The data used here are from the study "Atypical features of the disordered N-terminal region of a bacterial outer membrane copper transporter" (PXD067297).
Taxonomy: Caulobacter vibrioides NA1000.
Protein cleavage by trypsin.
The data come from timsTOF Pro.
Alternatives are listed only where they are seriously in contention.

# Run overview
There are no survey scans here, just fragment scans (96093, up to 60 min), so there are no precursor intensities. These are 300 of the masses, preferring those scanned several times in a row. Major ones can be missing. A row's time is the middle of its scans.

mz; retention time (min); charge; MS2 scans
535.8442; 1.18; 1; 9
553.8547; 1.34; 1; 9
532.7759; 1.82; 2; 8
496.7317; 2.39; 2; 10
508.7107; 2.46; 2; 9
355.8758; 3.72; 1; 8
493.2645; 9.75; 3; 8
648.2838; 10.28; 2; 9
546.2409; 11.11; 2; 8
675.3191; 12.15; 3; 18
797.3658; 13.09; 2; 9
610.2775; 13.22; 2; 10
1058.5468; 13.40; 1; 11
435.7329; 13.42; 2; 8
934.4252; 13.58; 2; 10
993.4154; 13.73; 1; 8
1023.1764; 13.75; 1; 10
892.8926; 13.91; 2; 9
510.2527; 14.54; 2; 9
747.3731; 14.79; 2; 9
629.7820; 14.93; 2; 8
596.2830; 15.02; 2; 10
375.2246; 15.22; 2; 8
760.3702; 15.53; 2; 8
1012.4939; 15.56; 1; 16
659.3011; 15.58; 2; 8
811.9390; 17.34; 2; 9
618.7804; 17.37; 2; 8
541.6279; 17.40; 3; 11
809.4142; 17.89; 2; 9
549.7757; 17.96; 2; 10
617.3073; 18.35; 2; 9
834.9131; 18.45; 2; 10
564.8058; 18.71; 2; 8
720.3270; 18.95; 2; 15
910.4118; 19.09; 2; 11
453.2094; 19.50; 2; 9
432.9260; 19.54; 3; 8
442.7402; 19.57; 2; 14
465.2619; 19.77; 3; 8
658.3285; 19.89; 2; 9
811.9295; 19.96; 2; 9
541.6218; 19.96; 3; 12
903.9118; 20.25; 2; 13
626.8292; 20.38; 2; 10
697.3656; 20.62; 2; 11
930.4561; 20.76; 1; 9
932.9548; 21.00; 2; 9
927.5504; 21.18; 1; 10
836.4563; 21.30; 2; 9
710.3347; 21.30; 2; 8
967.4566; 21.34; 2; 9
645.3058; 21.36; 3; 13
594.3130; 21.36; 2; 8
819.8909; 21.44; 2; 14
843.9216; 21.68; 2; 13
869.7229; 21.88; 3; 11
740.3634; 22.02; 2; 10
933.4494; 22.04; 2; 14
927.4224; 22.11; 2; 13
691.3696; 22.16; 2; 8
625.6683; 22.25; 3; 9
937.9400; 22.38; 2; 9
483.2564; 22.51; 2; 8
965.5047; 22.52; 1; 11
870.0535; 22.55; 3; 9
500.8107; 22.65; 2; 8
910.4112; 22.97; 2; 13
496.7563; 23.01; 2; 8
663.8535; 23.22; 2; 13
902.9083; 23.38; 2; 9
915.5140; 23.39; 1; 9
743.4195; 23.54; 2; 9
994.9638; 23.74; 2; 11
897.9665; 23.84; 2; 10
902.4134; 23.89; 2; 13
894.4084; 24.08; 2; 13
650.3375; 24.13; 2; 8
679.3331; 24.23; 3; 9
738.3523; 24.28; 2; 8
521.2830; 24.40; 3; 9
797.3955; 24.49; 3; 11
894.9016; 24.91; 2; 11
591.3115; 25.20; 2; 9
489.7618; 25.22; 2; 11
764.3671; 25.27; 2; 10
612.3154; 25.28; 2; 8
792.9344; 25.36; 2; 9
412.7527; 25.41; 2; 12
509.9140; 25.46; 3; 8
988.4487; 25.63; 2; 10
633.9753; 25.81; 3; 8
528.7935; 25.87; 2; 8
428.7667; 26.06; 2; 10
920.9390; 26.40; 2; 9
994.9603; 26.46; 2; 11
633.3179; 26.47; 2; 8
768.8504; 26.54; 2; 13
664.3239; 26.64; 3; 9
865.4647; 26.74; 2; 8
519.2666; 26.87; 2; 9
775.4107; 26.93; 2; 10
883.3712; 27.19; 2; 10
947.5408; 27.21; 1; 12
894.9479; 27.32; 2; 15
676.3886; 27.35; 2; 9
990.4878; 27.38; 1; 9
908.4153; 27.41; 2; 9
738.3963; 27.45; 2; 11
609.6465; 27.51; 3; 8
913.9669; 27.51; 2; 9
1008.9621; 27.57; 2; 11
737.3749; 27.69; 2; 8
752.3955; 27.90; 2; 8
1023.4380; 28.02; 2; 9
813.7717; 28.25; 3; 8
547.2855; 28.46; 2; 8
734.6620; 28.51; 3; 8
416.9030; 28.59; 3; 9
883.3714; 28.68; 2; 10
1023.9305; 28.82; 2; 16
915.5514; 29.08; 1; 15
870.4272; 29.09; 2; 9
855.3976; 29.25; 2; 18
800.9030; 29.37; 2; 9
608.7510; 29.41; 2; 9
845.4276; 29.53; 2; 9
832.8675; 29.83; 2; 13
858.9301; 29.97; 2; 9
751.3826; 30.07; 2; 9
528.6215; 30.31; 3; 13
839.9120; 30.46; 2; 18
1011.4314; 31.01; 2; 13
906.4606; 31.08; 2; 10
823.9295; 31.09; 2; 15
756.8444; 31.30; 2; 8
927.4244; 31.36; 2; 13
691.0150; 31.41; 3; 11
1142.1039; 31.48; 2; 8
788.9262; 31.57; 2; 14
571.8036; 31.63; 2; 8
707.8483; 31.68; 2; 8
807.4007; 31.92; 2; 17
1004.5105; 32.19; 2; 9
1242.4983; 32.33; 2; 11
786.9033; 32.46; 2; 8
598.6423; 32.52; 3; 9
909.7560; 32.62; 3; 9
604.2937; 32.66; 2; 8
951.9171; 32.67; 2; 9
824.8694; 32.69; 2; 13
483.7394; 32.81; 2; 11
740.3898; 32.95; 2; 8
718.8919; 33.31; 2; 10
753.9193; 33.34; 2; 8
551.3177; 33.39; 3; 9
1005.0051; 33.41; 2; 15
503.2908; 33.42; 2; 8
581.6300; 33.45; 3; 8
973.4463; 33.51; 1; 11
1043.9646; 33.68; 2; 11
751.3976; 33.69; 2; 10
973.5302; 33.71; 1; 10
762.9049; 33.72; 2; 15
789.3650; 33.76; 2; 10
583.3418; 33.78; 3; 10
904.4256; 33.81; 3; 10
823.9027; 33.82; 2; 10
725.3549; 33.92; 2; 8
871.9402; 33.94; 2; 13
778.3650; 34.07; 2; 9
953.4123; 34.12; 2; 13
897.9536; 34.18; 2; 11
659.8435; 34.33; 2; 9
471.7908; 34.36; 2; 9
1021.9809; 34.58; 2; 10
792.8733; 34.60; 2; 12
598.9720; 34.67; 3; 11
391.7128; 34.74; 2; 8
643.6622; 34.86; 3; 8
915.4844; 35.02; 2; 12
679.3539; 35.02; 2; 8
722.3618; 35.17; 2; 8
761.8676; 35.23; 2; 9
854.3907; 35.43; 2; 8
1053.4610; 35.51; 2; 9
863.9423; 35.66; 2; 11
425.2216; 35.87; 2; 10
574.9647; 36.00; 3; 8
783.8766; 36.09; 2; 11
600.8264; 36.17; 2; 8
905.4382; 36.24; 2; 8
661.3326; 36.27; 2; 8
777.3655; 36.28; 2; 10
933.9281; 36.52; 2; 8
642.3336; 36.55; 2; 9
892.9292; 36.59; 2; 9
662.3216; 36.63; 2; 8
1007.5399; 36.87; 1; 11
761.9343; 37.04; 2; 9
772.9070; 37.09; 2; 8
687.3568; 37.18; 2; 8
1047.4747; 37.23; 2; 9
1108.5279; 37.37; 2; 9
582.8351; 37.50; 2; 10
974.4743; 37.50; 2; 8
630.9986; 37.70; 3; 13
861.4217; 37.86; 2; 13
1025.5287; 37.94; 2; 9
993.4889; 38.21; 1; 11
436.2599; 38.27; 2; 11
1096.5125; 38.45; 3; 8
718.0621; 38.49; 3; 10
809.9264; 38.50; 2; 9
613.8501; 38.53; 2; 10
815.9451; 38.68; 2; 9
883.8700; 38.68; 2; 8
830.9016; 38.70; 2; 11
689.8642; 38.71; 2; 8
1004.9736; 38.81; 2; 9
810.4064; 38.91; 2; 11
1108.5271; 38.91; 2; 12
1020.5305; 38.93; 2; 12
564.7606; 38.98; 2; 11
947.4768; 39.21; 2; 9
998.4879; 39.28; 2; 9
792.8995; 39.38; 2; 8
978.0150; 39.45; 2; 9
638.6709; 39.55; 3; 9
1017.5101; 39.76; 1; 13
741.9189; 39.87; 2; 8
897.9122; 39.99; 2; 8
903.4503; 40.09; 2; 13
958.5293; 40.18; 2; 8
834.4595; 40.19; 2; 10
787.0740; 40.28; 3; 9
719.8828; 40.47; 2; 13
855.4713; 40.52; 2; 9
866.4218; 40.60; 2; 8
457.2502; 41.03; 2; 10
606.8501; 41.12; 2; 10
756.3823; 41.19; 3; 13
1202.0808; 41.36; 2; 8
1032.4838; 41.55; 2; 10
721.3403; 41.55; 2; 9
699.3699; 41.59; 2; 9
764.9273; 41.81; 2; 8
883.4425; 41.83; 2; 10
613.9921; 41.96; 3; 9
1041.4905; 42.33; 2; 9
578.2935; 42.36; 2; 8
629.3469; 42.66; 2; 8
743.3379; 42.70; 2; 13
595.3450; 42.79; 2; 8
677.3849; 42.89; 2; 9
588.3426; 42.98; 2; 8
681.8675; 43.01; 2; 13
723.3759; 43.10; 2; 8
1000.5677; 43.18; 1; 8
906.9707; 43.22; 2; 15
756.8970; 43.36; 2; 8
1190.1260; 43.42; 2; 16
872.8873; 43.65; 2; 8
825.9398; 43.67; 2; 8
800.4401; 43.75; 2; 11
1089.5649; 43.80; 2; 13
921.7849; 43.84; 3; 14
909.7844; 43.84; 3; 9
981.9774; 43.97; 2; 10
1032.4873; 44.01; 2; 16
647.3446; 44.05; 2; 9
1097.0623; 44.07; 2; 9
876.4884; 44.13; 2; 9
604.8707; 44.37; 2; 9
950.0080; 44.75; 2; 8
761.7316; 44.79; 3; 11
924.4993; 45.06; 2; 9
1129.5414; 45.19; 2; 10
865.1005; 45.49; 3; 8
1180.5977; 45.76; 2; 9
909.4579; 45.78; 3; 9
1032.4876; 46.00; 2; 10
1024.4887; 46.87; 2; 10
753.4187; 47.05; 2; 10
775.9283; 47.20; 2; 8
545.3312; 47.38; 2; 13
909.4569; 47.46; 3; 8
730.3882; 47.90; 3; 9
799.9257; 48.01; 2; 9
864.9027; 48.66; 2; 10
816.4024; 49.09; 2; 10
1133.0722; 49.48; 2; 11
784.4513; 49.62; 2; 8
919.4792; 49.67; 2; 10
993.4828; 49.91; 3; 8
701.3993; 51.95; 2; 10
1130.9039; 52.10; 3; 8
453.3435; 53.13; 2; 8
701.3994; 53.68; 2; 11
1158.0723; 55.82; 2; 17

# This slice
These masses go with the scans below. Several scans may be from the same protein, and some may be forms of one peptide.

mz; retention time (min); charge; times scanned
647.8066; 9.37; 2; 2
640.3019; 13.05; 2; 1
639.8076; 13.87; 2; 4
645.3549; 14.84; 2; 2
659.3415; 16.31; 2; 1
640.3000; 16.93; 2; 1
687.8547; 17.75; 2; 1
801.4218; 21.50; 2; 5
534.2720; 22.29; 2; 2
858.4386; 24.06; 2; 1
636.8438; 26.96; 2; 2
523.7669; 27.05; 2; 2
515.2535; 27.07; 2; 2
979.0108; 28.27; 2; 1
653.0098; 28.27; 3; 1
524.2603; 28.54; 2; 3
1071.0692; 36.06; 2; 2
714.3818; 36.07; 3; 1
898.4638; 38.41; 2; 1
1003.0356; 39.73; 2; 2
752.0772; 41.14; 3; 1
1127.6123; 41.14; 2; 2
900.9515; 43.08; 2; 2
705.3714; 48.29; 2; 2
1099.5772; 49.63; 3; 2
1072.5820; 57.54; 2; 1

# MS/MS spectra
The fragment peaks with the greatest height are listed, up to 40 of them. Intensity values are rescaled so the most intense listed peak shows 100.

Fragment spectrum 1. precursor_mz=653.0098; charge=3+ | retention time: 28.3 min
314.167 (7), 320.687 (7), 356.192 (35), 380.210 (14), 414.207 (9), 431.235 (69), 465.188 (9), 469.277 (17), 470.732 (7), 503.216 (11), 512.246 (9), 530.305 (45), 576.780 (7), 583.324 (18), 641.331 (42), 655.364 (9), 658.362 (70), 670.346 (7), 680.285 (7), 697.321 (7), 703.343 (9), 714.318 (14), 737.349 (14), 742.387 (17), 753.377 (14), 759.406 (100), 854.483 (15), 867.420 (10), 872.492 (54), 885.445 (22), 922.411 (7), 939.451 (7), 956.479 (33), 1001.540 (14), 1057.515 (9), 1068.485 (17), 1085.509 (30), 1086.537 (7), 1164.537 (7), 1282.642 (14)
Peptide: LQNLNSTNAELTQVQQR, 99%
Source protein: Flagellin FljM (fljM, O52529) (or a close relative)
Matched peaks:
759.406,y6
658.362,y5
431.235,y3
872.492,y7
530.305,y4
641.331,y5-NH3
356.192,b3
956.479,b9
1085.509,b10
885.445,b8
583.324,b5
1068.485,b10-NH3
742.387,y6-NH3
469.277,b4
854.483,y7-H2O
1001.540,y8
380.210,y6++
753.377,b7-H2O
1282.642,b12-NH3
867.420,b8-H2O
414.207,y3-NH3
670.346,b6
939.451,b9-NH3

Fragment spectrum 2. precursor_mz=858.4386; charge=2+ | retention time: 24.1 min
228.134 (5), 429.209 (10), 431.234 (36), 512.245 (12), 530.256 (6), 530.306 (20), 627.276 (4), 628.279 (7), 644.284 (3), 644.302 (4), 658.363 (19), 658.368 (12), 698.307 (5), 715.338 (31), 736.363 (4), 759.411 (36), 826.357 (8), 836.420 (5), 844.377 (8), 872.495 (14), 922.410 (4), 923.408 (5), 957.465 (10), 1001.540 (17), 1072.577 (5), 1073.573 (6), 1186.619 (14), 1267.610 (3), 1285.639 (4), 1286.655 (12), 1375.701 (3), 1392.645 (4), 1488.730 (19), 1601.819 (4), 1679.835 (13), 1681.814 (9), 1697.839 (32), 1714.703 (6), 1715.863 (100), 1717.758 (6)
Relative to scan 1, this peptide measures about 241.14 Da lighter. Recurring here: scan 1's y3, y4, y5, y6, y7 and y8. Moved by the same mass: that scan's b4 to 228.134 (b2 here), b6 to 429.209 (b4 here), b8 to 644.302 (b6 here), b9 to 715.338 (b7 here), b10 to 844.377 (b8 here).
Peptide: NLNSTNAELTQVQQR, 99%
Source protein: Flagellin FljM (fljM, O52529) (or a close relative)
Matched peaks:
1715.863,p
431.234,y3
759.411,y6
715.338,b7
530.306,y4
658.363,y5
1488.730,y13
1001.540,y8
1186.619,y10
872.495,y7
512.245,b5-H2O
957.465,b9
429.209,b4
844.377,b8
530.256,b5
1073.573,y9 isotope
698.307,b7-NH3
228.134,b2
1072.577,y9
644.302,b6
627.276,b6-NH3
1601.819,y14
1285.639,b12
736.363,y13-NH3++

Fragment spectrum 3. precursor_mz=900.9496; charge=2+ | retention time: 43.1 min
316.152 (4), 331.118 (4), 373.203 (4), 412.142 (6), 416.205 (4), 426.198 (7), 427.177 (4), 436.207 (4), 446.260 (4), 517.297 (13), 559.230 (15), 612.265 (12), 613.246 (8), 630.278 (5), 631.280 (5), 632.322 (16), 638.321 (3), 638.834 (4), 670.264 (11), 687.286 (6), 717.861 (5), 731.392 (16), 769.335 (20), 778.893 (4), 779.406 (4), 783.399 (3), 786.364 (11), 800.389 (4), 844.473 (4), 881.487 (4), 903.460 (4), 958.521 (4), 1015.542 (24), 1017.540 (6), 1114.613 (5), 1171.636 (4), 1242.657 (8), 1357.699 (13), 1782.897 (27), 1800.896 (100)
Peptide: QDSLDAGVGNLVDADLAK, 99%
Source protein: Flagellin FljM (fljM, O52529) (or a close relative)
Matched peaks:
1800.896,p
1015.542,y10
769.335,b8-NH3
731.392,y7
632.322,y6
559.230,b5
1357.699,y14
517.297,y5
612.265,b6-H2O
786.364,b8
670.264,b7-NH3
613.246,b6-NH3
1242.657,y13
426.198,b4-H2O
687.286,b7
1114.613,y11
630.278,b6
958.521,y9
844.473,y8
427.177,b4-NH3
779.406,y16++
446.260,y4
316.152,internal-DSL
1171.636,y12

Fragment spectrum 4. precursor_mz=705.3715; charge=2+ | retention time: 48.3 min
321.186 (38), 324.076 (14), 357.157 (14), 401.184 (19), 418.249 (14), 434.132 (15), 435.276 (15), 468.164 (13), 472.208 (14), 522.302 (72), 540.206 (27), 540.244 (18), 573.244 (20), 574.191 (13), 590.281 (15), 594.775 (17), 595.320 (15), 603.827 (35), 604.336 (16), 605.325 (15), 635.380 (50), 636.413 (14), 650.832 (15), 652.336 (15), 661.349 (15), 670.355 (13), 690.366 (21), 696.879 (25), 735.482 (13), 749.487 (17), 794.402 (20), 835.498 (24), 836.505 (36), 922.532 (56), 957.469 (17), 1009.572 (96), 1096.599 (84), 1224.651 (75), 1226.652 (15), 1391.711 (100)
Peptide: ANQSSSSILSLFR, 99%
Source protein: Flagellin FljM (fljM, O52529) (or a close relative)
Matched peaks:
1009.572,y9
1096.599,y10
1224.651,y11
522.302,y4
922.532,y8
635.380,y5
603.827,y11-H2O++
835.498,y7
401.184,b4
957.469,b10-H2O
661.349,y12-NH3++
435.276,y3
418.249,y7++

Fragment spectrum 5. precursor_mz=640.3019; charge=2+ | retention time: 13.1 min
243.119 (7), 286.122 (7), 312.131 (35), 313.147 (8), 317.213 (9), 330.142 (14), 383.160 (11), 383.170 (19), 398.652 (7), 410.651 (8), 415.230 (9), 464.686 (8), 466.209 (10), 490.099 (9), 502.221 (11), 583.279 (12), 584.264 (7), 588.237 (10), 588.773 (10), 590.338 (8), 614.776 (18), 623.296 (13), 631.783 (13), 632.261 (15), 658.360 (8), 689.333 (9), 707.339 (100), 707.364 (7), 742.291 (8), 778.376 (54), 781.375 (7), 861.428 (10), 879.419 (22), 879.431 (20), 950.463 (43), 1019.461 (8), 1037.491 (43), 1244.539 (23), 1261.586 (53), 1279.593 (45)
Peptide: NQSATAGSMN[Deamidated]AVK, 95%
Source protein: Flagellin FljM (fljM, O52529)
Matched peaks:
707.339,y7
778.376,y8
1279.593,p
950.463,y10
1037.491,y11
312.131,b3-H2O
879.419,y9
383.170,b4-H2O
330.142,b3
631.783,p-NH3++
583.279,y12++
502.221,b5
861.428,y9-H2O
689.333,y7-H2O
317.213,y3

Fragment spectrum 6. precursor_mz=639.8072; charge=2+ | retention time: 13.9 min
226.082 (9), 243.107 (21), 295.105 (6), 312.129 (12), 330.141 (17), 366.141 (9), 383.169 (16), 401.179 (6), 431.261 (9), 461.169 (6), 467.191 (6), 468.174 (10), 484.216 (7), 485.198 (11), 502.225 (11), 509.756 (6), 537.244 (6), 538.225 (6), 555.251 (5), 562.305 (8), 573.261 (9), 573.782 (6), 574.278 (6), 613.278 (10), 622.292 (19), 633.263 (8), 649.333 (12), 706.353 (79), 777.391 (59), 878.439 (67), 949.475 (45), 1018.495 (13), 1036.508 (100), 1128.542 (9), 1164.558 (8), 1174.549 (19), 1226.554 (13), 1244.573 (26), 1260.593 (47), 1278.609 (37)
Against scan 5, this peptide measures about 0.99 Da lighter. Shared peaks include that scan's b3 and b5. Shifted by that mass: scan 5's y7 to 706.353, y8 to 777.391, y9 to 878.439, y10 to 949.475, y11 to 1036.508.
Peptide: NQSATAGSMNAVK, 99%
Source protein: Flagellin FljM (fljM, O52529)
Matched peaks:
1036.508,y11
706.353,y7
878.439,y9
777.391,y8
949.475,y10
1278.609,p
243.107,b2
330.141,b3
383.169,b4-H2O
1018.495,y11-H2O
312.129,b3-H2O
649.333,y6
485.198,b5-NH3
502.225,b5
226.082,b2-NH3
431.261,y4
573.261,b6
562.305,y5
1164.558,y12
484.216,b5-H2O
574.278,y12-NH3++
509.756,y11-H2O++
401.179,b4
573.782,y12-H2O++
555.251,b6-H2O

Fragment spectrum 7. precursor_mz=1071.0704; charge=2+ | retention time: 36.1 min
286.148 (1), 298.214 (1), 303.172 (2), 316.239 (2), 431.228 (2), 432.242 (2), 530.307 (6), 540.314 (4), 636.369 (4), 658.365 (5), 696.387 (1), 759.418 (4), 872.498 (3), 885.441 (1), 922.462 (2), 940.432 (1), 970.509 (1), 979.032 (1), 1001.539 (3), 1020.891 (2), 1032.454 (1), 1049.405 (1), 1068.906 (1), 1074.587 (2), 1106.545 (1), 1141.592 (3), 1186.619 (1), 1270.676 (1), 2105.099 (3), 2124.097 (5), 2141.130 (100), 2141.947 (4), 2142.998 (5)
Against scan 1, the neutral mass is about 184.12 Da heavier. The peaks in common include scan 1's y3, y4, y5, y6, y7 and y8. Moved by the same mass: scan 1's b3 to 540.314 (b5 here).
Peptide: IALQNLNSTNAELTQVQQR, 99%
Source protein: Flagellin FljM (fljM, O52529) (or a close relative)
Matched peaks:
2141.130,p
530.307,y4
658.365,y5
759.418,y6
540.314,b5
636.369,b6-NH3
872.498,y7
1001.539,y8
303.172,y2
431.228,y3
922.462,y16++
1186.619,y10
970.509,y17-NH3++
298.214,b3
286.148,y2-NH3

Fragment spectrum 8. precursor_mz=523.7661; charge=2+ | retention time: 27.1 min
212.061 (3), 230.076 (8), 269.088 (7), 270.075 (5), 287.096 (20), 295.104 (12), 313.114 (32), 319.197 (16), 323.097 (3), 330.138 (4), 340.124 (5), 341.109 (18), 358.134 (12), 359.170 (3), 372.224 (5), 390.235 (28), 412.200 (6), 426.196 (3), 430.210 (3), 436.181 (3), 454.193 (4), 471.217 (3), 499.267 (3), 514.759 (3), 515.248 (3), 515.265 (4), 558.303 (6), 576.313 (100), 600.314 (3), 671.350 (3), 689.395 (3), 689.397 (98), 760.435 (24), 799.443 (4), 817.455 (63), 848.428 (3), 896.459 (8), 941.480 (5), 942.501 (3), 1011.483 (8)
Peptide: DNGAIWATAK, 99%
Source protein: Flagellin FljM (fljM, O52529) (or a close relative)
Matched peaks:
576.313,y5
689.397,y6
817.455,y8
390.235,y4
760.435,y7
287.096,b3
341.109,b4-NH3
319.197,y3
358.134,b4
230.076,b2
269.088,b3-H2O
558.303,y5-H2O
270.075,b3-NH3
372.224,y4-H2O
340.124,b4-H2O
799.443,y8-H2O
330.138,a4
454.193,b5-NH3
430.210,internal-WATA
471.217,b5
359.170,internal-WAT
514.759,p-H2O++
515.248,p-NH3++

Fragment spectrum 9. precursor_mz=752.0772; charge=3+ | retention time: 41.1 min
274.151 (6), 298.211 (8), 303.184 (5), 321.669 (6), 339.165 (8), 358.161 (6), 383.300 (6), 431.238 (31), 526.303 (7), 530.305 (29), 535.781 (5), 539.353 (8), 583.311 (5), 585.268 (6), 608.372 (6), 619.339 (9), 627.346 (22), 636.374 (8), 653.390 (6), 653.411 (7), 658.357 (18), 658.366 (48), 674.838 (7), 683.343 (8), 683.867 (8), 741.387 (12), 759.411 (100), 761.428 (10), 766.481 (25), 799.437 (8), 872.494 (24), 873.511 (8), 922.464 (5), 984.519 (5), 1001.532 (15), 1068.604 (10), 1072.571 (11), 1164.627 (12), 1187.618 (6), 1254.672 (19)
Compared with scan 7, this peptide measures about 113.08 Da heavier. Recurring here: that scan's y3, y4, y5, y6, y7, y8 and y16++. Moved by the same mass: scan 7's b5 to 653.390 (b6 here).
Peptide: LIALQNLNSTNAELTQVQQR, 99%
Source protein: Flagellin FljM (fljM, O52529) (or a close relative)
Matched peaks:
759.411,y6
658.366,y5
431.238,y3
530.305,y4
766.481,b7
872.494,y7
1001.532,y8
1164.627,b11-H2O
1072.571,y9
1068.604,b10
539.353,b5
636.374,b6-NH3
298.211,b3
653.390,b6
984.519,y8-NH3
922.464,y16++

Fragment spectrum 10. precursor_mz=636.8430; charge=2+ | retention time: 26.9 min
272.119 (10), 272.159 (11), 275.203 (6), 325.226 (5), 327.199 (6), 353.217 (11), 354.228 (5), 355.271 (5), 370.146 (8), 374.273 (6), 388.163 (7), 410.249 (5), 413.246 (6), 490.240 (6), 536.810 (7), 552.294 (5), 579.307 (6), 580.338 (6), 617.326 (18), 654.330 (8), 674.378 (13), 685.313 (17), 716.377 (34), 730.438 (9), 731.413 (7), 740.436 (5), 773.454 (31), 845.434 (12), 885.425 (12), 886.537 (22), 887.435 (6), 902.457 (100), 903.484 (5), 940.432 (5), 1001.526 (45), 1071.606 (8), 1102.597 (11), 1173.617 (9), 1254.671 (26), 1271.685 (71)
Peptide: VATVGDIDANVAK, 90%
Source protein: Cation/multidrug efflux pump AcrB (acrB, A0A0H3CCS3)
Matched peaks:
902.457,y9
1001.526,y10
617.326,y6
885.425,y9-NH3
845.434,y8
272.159,b3
353.217,b4-H2O
1173.617,y12
Probably co-isolated: NSWLVNADVKK, charge 2, m/z 637.35; its peaks: y3 374.273, b3 388.163, y6 674.378, y7 773.454, y8 886.537

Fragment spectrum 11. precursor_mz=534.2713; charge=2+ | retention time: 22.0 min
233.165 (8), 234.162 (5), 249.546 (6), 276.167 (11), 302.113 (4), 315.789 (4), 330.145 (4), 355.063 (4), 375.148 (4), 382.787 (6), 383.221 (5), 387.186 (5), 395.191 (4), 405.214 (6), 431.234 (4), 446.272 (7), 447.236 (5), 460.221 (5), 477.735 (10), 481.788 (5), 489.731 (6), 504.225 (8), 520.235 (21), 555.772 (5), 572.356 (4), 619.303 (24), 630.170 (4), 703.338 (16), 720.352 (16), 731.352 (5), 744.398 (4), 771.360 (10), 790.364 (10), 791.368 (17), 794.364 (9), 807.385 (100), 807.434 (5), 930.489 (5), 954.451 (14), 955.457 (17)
Peptide: IFSTVDETR, 99%
Source protein: Cation/multidrug efflux pump AcrB (acrB, A0A0H3CCS3)
Matched peaks:
807.385,y7
619.303,y5
520.235,y4
720.352,y6
954.451,y8
276.167,y2
477.735,y8++
790.364,y7-NH3
233.165,a2
405.214,y3
431.234,b4-H2O
395.191,y7-H2O++

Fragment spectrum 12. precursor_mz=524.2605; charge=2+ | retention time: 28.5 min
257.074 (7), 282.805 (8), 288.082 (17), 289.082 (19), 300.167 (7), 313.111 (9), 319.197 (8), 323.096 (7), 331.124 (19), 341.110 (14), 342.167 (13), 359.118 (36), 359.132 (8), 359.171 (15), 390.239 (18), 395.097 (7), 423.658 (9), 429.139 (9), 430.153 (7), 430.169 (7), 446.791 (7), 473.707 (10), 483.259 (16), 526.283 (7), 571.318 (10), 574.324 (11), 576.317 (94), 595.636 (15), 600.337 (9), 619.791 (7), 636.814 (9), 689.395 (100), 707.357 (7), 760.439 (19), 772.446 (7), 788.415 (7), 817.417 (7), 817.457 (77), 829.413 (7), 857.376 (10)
Relative to scan 8, the neutral mass is about 0.99 Da heavier. Recurring here: scan 8's y3, y4, y5, y6, y7 and y8. Shifted by that mass: scan 8's b3 to 288.082, b4 to 359.118.
Peptide: DN[Deamidated]GAIWATAK, 95%
Source protein: Flagellin FljM (fljM, O52529) (or a close relative)
Matched peaks:
689.395,y6
576.317,y5
817.457,y8
359.118,b4
760.439,y7
331.124,a4
390.239,y4
288.082,b3
359.171,internal-WAT
341.110,b4-H2O
319.197,y3

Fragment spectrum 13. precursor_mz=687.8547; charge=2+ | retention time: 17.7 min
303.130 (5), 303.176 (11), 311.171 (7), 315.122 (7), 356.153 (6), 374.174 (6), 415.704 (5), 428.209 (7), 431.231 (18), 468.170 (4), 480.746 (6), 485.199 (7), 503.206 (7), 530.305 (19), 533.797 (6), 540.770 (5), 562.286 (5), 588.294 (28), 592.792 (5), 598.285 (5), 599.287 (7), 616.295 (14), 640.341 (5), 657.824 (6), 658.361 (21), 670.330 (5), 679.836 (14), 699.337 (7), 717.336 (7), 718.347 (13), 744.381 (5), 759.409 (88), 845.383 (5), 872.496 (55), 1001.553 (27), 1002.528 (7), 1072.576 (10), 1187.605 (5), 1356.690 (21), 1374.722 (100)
Against scan 2, this peptide measures about 341.17 Da lighter. The peaks in common include that scan's y3, y4, y5, y6, y7, y8 and y9. Moved by the same mass: that scan's b6 to 303.130 (b3 here), b7 to 374.174 (b4 here), b8 to 503.206 (b5 here), b9 to 616.295 (b6 here).
Peptide: STNAELTQVQQR, 99%
Source protein: Flagellin FljM (fljM, O52529) (or a close relative)
Matched peaks:
759.409,y6
872.496,y7
588.294,a6
1001.553,y8
658.361,y5
530.305,y4
431.231,y3
616.295,b6
303.176,y2
1072.576,y9
717.336,b7
503.206,b5
485.199,b5-H2O
699.337,b7-H2O
374.174,b4
356.153,b4-H2O
303.130,b3
598.285,b6-H2O
845.383,b8

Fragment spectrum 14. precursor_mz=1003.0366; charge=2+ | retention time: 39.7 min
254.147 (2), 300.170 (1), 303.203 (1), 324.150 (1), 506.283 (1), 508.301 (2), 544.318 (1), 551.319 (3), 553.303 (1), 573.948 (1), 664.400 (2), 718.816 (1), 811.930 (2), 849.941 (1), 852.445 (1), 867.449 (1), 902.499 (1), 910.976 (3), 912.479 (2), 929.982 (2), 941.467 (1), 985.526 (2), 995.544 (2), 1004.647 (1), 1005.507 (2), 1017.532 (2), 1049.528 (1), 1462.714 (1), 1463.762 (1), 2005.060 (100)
Peptide: LASLGTSSTGLDTHLTFVGK, 90%
Source protein: Flagellin FljM (fljM, O52529) (or a close relative)
Matched peaks:
2005.060,p
551.319,y5
910.976,y18++
664.400,y6
1017.532,y9
254.147,b3-H2O
929.982,b19++
303.203,y3
902.499,y8
867.449,y17++

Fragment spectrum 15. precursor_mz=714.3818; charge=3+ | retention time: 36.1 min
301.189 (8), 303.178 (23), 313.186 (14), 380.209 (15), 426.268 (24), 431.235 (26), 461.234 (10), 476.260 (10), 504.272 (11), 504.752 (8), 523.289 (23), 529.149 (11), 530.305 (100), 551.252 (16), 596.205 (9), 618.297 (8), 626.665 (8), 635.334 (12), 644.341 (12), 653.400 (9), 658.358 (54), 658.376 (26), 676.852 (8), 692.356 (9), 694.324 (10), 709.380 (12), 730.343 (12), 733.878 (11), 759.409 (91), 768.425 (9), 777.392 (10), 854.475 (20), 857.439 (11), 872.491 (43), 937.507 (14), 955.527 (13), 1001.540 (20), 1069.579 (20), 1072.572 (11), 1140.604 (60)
The same neutral mass as scan 7, at another charge and at about the same time. The peaks in common include scan 7's y2, y3, y4, y5, y6, y7 and y8.
Peptide: IALQNLNSTNAELTQVQQR, 99%
Source protein: Flagellin FljM (fljM, O52529) (or a close relative)
Matched peaks:
530.305,y4
759.409,y6
1140.604,b11
658.358,y5
872.491,y7
431.235,y3
426.268,b4
303.178,y2
523.289,b5-NH3
1069.579,b10
854.475,b8
1001.540,y8
380.209,y6++
313.186,internal-ALQ
937.507,b9-H2O
955.527,b9
644.341,y11++
635.334,y11-H2O++
1072.572,y9
653.400,b6

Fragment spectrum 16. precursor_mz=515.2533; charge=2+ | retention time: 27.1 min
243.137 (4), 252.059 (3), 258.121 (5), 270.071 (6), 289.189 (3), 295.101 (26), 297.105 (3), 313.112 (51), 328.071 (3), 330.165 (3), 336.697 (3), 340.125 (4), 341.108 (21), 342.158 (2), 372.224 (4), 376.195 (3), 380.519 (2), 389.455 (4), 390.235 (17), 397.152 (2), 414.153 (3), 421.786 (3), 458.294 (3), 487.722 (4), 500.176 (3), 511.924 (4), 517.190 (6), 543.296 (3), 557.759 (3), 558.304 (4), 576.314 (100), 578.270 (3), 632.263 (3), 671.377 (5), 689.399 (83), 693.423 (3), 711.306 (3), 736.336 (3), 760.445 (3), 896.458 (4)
Against scan 8, the neutral mass is about 17.03 Da lighter. The peaks in common include that scan's y4, y5, y6 and y7. Shifted by that mass: that scan's b3 to 270.071, b4 to 341.108.
Peptide: DN[Ammonia-loss]GAIWATAK, 70% / another sequence or form, 30%
Source protein: Flagellin FljM (fljM, O52529) (or a close relative), if the peptide is right
Matched peaks:
576.314,y5
689.399,y6
313.112,a4
341.108,b4
390.235,y4
270.071,b3
671.377,y6-H2O
896.458,y9-H2O
558.304,y5-H2O
372.224,y4-H2O
760.445,y7
711.306,b7
252.059,b3-H2O

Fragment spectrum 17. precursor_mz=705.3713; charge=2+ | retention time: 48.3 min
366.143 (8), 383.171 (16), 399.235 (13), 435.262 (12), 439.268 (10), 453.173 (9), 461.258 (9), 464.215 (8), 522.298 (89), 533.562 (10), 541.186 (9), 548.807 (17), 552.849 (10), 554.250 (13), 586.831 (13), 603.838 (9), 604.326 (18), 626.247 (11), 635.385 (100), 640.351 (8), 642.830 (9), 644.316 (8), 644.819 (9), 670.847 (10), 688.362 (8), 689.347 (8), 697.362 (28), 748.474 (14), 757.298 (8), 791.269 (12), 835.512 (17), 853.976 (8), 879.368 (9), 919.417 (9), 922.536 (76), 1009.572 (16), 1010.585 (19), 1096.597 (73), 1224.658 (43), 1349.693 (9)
The same precursor as scan 4 and at about the same time. Recurring here: that scan's y4, y5, y7, y8, y9, y10 and y11.
Peptide: ANQSSSSILSLFR, 99%
Source protein: Flagellin FljM (fljM, O52529) (or a close relative)
Matched peaks:
635.385,y5
522.298,y4
922.536,y8
1096.597,y10
1224.658,y11
1010.585,y9 isotope
604.326,y11-NH3++
548.807,y10++
835.512,y7
1009.572,y9
383.171,b4-H2O
748.474,y6
603.838,y11-H2O++

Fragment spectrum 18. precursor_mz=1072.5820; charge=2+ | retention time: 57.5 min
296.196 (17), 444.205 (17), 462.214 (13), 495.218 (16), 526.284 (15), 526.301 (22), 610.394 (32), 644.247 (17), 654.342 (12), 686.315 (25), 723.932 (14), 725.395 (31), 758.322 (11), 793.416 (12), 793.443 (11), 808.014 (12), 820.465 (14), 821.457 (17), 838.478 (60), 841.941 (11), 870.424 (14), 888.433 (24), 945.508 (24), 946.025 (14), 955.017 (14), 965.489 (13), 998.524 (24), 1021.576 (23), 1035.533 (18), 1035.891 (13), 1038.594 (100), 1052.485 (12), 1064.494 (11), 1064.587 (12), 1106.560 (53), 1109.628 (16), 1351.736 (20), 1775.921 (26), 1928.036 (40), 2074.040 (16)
Peptide: QQLGVQALSIANQSSSSILSL, 90%
Source protein: Flagellin FljM (fljM, O52529) (or a close relative)
Matched peaks:
1038.594,b10
838.478,b8
1106.560,y11
725.395,b7
1021.576,b10-NH3
526.301,b5
1351.736,b13
1035.533,y10
821.457,b8-NH3
1109.628,b11
820.465,b8-H2O

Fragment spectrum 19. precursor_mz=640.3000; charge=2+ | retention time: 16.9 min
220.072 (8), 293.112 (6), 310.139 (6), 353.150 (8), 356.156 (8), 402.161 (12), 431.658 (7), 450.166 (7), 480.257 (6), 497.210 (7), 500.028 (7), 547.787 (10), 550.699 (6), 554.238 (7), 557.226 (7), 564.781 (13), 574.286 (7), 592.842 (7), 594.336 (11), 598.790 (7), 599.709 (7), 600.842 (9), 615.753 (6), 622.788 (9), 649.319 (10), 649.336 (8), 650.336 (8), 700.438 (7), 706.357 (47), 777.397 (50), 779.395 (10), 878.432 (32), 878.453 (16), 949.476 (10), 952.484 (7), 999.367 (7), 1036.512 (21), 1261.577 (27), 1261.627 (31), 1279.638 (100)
Against scan 6, the neutral mass is about 0.99 Da heavier. The peaks in common include that scan's y6, y7, y8, y9, y10 and y11. Moved by the same mass: that scan's b4 to 402.161.
Peptide: NQ[Deamidated]SATAGSMNAVK, 65% / N[Deamidated]QSATAGSMNAVK, 30%
The site of the modification is ambiguous.
Source protein: Flagellin FljM (fljM, O52529)
Matched peaks for the leading candidate:
777.397,y8
706.357,y7
878.432,y9
1036.512,y11
402.161,b4
949.476,y10
649.336,y6
557.226,b6-NH3

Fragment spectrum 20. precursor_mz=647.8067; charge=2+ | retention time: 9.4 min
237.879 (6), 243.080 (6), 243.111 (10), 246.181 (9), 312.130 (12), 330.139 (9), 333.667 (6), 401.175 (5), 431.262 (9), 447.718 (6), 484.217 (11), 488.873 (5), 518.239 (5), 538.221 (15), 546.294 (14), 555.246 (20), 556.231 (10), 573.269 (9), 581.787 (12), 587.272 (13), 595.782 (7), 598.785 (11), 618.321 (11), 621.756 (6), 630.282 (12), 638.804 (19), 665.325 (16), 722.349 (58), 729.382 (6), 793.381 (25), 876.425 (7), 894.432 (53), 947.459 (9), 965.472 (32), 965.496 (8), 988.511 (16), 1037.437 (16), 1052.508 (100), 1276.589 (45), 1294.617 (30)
Compared with scan 6, this peptide measures about 16.00 Da heavier. The peaks in common include scan 6's b2, b3, b4, b6 and y4. Moved by the same mass: scan 6's y6 to 665.325, y7 to 722.349, y8 to 793.381, y9 to 894.432, y10 to 965.472.
Peptide: NQSATAGSM[Oxidation]NAVK, 99%
Source protein: Flagellin FljM (fljM, O52529)
Matched peaks:
1052.508,y11
722.349,y7
894.432,y9
965.472,y10
793.381,y8
555.246,b6-H2O
638.804,p-H2O++
665.325,y6
581.787,y12-H2O++
630.282,b7
312.130,b3-H2O
484.217,b5-H2O
556.231,b6-NH3
243.111,b2
330.139,b3
573.269,b6
431.262,y4
246.181,y2
947.459,y10-H2O
876.425,y9-H2O
447.718,y9++
729.382,y8-CH4SO
401.175,b4
518.239,y11-NH3++

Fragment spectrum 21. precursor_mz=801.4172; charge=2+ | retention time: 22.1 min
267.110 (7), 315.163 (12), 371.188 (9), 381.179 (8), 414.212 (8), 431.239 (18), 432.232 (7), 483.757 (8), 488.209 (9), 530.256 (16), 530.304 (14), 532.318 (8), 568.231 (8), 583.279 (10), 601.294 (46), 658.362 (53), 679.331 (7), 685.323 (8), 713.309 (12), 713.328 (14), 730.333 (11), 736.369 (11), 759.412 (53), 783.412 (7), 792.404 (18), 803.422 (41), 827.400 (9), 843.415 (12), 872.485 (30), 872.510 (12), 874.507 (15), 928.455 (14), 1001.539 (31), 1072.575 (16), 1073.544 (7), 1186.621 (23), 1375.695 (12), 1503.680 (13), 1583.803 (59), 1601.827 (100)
Compared with scan 2, this peptide measures about 114.04 Da lighter. Shared peaks include that scan's y3, y4, y5, y6, y7, y8, y9 and y10. Shifted by that mass: that scan's b4 to 315.163 (b3 here), b6 to 530.256 (b5 here), b7 to 601.294 (b6 here), b8 to 730.333 (b7 here), b9 to 843.415 (b8 here).
Peptide: LNSTNAELTQVQQR, 99%
Source protein: Flagellin FljM (fljM, O52529) (or a close relative)
Matched peaks:
1601.827,p
658.362,y5
759.412,y6
601.294,b6
1001.539,y8
872.485,y7
1186.621,y10
431.239,y3
792.404,p-H2O++
530.256,b5
1072.575,y9
530.304,y4
713.309,b7-NH3
315.163,b3
843.415,b8
730.333,b7
736.369,y13-NH3++
583.279,b6-H2O
414.212,y3-NH3
679.331,y12-NH3++

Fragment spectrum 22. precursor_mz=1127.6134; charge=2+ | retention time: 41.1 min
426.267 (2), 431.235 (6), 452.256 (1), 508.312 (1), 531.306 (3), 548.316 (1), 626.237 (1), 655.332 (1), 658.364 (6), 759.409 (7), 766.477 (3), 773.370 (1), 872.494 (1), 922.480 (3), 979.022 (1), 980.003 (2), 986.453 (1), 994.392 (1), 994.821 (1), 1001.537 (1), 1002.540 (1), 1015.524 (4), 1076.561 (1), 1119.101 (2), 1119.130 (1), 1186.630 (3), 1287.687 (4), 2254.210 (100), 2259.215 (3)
Same neutral mass as scan 9, at another charge and at about the same time. Shared peaks include scan 9's b7, y3, y5, y6, y7, y8 and y16++.
Peptide: LIALQNLNSTNAELTQVQQR, 99%
Source protein: Flagellin FljM (fljM, O52529) (or a close relative)
Matched peaks:
2254.210,p
759.409,y6
658.364,y5
431.235,y3
1287.687,y11
1186.630,y10
766.477,b7
922.480,y16++
1119.101,p-NH3++
872.494,y7
1001.537,y8
1002.540,y8 isotope
979.022,y17++

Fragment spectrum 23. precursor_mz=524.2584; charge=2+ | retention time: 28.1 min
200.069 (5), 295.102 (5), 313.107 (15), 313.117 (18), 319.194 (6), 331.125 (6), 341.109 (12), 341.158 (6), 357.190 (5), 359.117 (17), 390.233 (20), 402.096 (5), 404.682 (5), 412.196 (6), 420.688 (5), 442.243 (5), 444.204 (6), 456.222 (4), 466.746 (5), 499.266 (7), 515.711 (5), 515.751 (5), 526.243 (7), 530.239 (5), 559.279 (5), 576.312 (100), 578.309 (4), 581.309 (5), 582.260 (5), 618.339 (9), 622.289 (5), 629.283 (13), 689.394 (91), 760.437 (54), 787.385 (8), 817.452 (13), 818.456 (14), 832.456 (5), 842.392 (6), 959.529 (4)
The same precursor as scan 12 and at about the same time. Shared peaks include scan 12's b4, y3, y4, y5, y6, y7 and y8.
Peptide: DN[Deamidated]GAIWATAK, 98%
Source protein: Flagellin FljM (fljM, O52529) (or a close relative)
Matched peaks:
576.312,y5
689.394,y6
760.437,y7
390.233,y4
359.117,b4
817.452,y8
341.109,b4-H2O
331.125,a4
319.194,y3
466.746,y9++
442.243,internal-AIWA
515.751,p-NH3++
559.279,y5-NH3

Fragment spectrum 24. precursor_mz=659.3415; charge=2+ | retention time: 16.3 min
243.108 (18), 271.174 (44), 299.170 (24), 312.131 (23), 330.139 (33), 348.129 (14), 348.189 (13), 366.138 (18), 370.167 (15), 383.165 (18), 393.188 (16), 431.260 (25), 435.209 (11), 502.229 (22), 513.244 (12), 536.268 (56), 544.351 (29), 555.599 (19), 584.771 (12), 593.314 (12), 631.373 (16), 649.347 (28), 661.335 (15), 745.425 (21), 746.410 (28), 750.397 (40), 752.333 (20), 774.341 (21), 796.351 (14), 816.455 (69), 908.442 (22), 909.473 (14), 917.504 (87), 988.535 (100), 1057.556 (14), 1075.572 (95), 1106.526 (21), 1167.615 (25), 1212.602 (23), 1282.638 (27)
Peptide: NQSATANSINAVK, 99%
Source protein: a variant or close relative of Flagellin FljM (fljM, O52529)
Matched peaks:
988.535,y10
1075.572,y11
917.504,y9
816.455,y8
330.139,b3
544.351,y5
431.260,y4
299.170,internal-INA
312.131,b3-H2O
502.229,b5
745.425,y7
774.341,b8
383.165,b4-H2O
243.108,b2
631.373,y6
1057.556,y11-H2O
593.314,y12-H2O++

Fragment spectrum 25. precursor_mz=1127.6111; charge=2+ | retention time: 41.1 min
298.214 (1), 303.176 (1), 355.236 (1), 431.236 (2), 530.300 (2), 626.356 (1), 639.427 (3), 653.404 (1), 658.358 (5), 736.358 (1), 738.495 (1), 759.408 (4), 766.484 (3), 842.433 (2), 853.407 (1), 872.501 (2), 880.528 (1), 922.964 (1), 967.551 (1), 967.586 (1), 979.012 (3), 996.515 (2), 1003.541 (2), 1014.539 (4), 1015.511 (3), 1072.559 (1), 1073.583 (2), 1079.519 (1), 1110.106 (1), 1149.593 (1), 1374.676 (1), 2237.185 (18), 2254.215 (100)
Same neutral mass as scan 9, at another charge and at about the same time. Recurring here: scan 9's b6, b7, y3, y4, y5, y6, y7 and y9.
Peptide: LIALQNLNSTNAELTQVQQR, 99%
Source protein: Flagellin FljM (fljM, O52529) (or a close relative)
Matched peaks:
2254.215,p
658.358,y5
759.408,y6
1014.539,y18++
766.484,b7
979.012,y17++
431.236,y3
872.501,y7
530.300,y4
298.214,b3
303.176,y2
653.404,b6
880.528,b8
1374.676,y12
736.358,y13-NH3++
1072.559,y9
967.551,b9

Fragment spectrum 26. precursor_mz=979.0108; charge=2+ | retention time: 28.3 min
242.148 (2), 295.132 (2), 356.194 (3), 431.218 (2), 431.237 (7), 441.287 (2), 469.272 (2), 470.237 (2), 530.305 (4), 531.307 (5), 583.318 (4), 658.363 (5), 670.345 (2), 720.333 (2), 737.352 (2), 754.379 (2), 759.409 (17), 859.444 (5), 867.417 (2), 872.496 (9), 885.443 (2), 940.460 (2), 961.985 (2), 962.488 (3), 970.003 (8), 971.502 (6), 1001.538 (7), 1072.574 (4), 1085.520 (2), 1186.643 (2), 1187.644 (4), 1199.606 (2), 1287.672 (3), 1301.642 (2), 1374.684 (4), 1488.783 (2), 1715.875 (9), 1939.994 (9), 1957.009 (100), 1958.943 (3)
The same neutral mass as scan 1, at another charge and at about the same time. Shared peaks include that scan's b8, b10, y3, y4, y5, y6, y7 and y8.
Peptide: LQNLNSTNAELTQVQQR, 99%
Source protein: Flagellin FljM (fljM, O52529) (or a close relative)
Matched peaks:
1957.009,p
759.409,y6
1715.875,y15
872.496,y7
970.003,p-H2O++
431.237,y3
1001.538,y8
658.363,y5
583.318,b5
530.305,y4
1374.684,y12
1072.574,y9
356.194,b3
1287.672,y11
1085.520,b10
670.345,b6
867.417,b8-H2O
885.443,b8
470.237,internal-QNLN
754.379,b7-NH3
242.148,b2
469.272,b4

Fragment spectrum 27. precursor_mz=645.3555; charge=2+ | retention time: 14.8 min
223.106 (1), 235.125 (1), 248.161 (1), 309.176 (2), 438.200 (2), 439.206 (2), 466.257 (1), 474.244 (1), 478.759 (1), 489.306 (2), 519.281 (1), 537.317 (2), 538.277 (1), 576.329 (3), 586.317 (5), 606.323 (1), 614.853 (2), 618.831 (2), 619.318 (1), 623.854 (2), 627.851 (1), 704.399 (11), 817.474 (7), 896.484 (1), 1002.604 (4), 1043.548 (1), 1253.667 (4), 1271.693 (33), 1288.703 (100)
Peptide: ESAK[Carbamidomethyl]LQSLQTK, 75% / another sequence or form, 25%
Source protein: Flagellin FljM (fljM, O52529) (or a close relative), if the peptide is right
Matched peaks:
704.399,y6
817.474,y7
586.317,b5
1002.604,y8
576.329,y5
537.317,y9++
489.306,y4
896.484,b8-H2O
248.161,y2

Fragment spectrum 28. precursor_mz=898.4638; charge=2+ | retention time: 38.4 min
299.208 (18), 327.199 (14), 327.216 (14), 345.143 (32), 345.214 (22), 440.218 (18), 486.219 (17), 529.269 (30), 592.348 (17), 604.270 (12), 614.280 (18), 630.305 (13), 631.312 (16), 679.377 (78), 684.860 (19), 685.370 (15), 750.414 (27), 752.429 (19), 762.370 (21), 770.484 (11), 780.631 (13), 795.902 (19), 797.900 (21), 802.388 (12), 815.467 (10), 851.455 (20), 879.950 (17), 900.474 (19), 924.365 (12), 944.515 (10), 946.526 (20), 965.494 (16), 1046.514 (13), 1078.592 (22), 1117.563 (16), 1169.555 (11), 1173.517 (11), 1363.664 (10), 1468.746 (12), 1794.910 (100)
Peptide: ALAASDTSLNTASFNALK picked at isotope +1, 99%
Source protein: Flagellin FljM (fljM, O52529) (or a close relative)
Matched peaks:
679.377,y6
345.143,internal-AASD
529.269,b6
750.414,y7
1078.592,y10
851.455,y8
299.208,a4
592.348,y5
631.312,b7 isotope
965.494,y9
327.199,b4
630.305,b7
1468.746,y14
1363.664,y13-H2O

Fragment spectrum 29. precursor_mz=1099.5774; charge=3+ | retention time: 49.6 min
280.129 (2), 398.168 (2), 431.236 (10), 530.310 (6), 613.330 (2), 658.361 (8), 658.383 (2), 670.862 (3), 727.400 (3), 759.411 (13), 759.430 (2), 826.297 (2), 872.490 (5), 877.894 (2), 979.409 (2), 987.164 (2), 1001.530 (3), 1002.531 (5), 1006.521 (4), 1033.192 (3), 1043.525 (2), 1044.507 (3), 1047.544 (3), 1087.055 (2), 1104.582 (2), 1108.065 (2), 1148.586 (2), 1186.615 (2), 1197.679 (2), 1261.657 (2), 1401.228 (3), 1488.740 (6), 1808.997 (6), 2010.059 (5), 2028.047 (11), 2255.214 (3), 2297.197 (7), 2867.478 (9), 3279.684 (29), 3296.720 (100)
Against scan 22, this peptide measures about 1042.50 Da heavier. Shared peaks include that scan's y3, y5, y6, y7, y8 and y10. Moved by the same mass: scan 22's b7 to 1808.997 (b18 here).
Peptide: ALNSINTNSGALIALQNLNSTNAELTQVQQR, 90%
Source protein: Flagellin FljM (fljM, O52529) (or a close relative)
Matched peaks:
3296.720,p
759.411,y6
2028.047,y18
431.236,y3
658.361,y5
1808.997,b18
1488.740,y13
530.310,y4
872.490,y7
2010.059,b20
1001.530,y8
1186.615,y10
613.330,b6

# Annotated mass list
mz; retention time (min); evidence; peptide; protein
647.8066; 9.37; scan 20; NQSATAGSM[Oxidation]NAVK; fljM
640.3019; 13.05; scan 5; NQSATAGSMN[Deamidated]AVK; fljM
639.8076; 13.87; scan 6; NQSATAGSMNAVK; fljM
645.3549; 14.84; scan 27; ESAK[Carbamidomethyl]LQSLQTK (uncertain); fljM (or a close relative), if the peptide is right
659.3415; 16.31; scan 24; NQSATANSINAVK; a variant or close relative of fljM
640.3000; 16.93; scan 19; NQ[Deamidated]SATAGSMNAVK (site uncertain); fljM
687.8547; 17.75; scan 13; STNAELTQVQQR; fljM (or a close relative)
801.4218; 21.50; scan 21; LNSTNAELTQVQQR; fljM (or a close relative)
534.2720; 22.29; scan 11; IFSTVDETR; acrB
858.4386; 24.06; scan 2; NLNSTNAELTQVQQR; fljM (or a close relative)
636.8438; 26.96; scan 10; VATVGDIDANVAK; acrB
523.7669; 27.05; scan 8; DNGAIWATAK; fljM (or a close relative)
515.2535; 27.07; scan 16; DN[Ammonia-loss]GAIWATAK (uncertain); fljM (or a close relative), if the peptide is right
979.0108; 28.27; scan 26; LQNLNSTNAELTQVQQR; fljM (or a close relative)
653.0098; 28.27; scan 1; LQNLNSTNAELTQVQQR; fljM (or a close relative)
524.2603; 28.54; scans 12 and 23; DN[Deamidated]GAIWATAK; fljM (or a close relative)
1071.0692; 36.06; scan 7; IALQNLNSTNAELTQVQQR; fljM (or a close relative)
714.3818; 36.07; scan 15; IALQNLNSTNAELTQVQQR; fljM (or a close relative)
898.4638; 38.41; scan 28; ALAASDTSLNTASFNALK picked at isotope +1; fljM (or a close relative)
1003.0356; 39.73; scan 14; LASLGTSSTGLDTHLTFVGK; fljM (or a close relative)
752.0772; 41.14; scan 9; LIALQNLNSTNAELTQVQQR; fljM (or a close relative)
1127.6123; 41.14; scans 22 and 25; LIALQNLNSTNAELTQVQQR; fljM (or a close relative)
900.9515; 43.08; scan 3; QDSLDAGVGNLVDADLAK; fljM (or a close relative)
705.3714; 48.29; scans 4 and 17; ANQSSSSILSLFR; fljM (or a close relative)
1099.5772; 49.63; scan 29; ALNSINTNSGALIALQNLNSTNAELTQVQQR; fljM (or a close relative)
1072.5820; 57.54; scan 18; QQLGVQALSIANQSSSSILSL; fljM (or a close relative)

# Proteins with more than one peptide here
- Scans 1, 2, 3, 4, 5, 6, 7, 8, 9, 12, 13, 14, 15, 17, 18, 19, 20, 21, 22, 23, 24, 25, 26, 28 and 29: 15 peptides of Flagellin FljM (fljM, O52529) or of its close relatives. Scans 16 and 27 may belong here too.
- Scans 10 and 11: 2 peptides of Cation/multidrug efflux pump AcrB (acrB, A0A0H3CCS3). These scans cover residues 332-340 and 733-745 of its 1041 residues.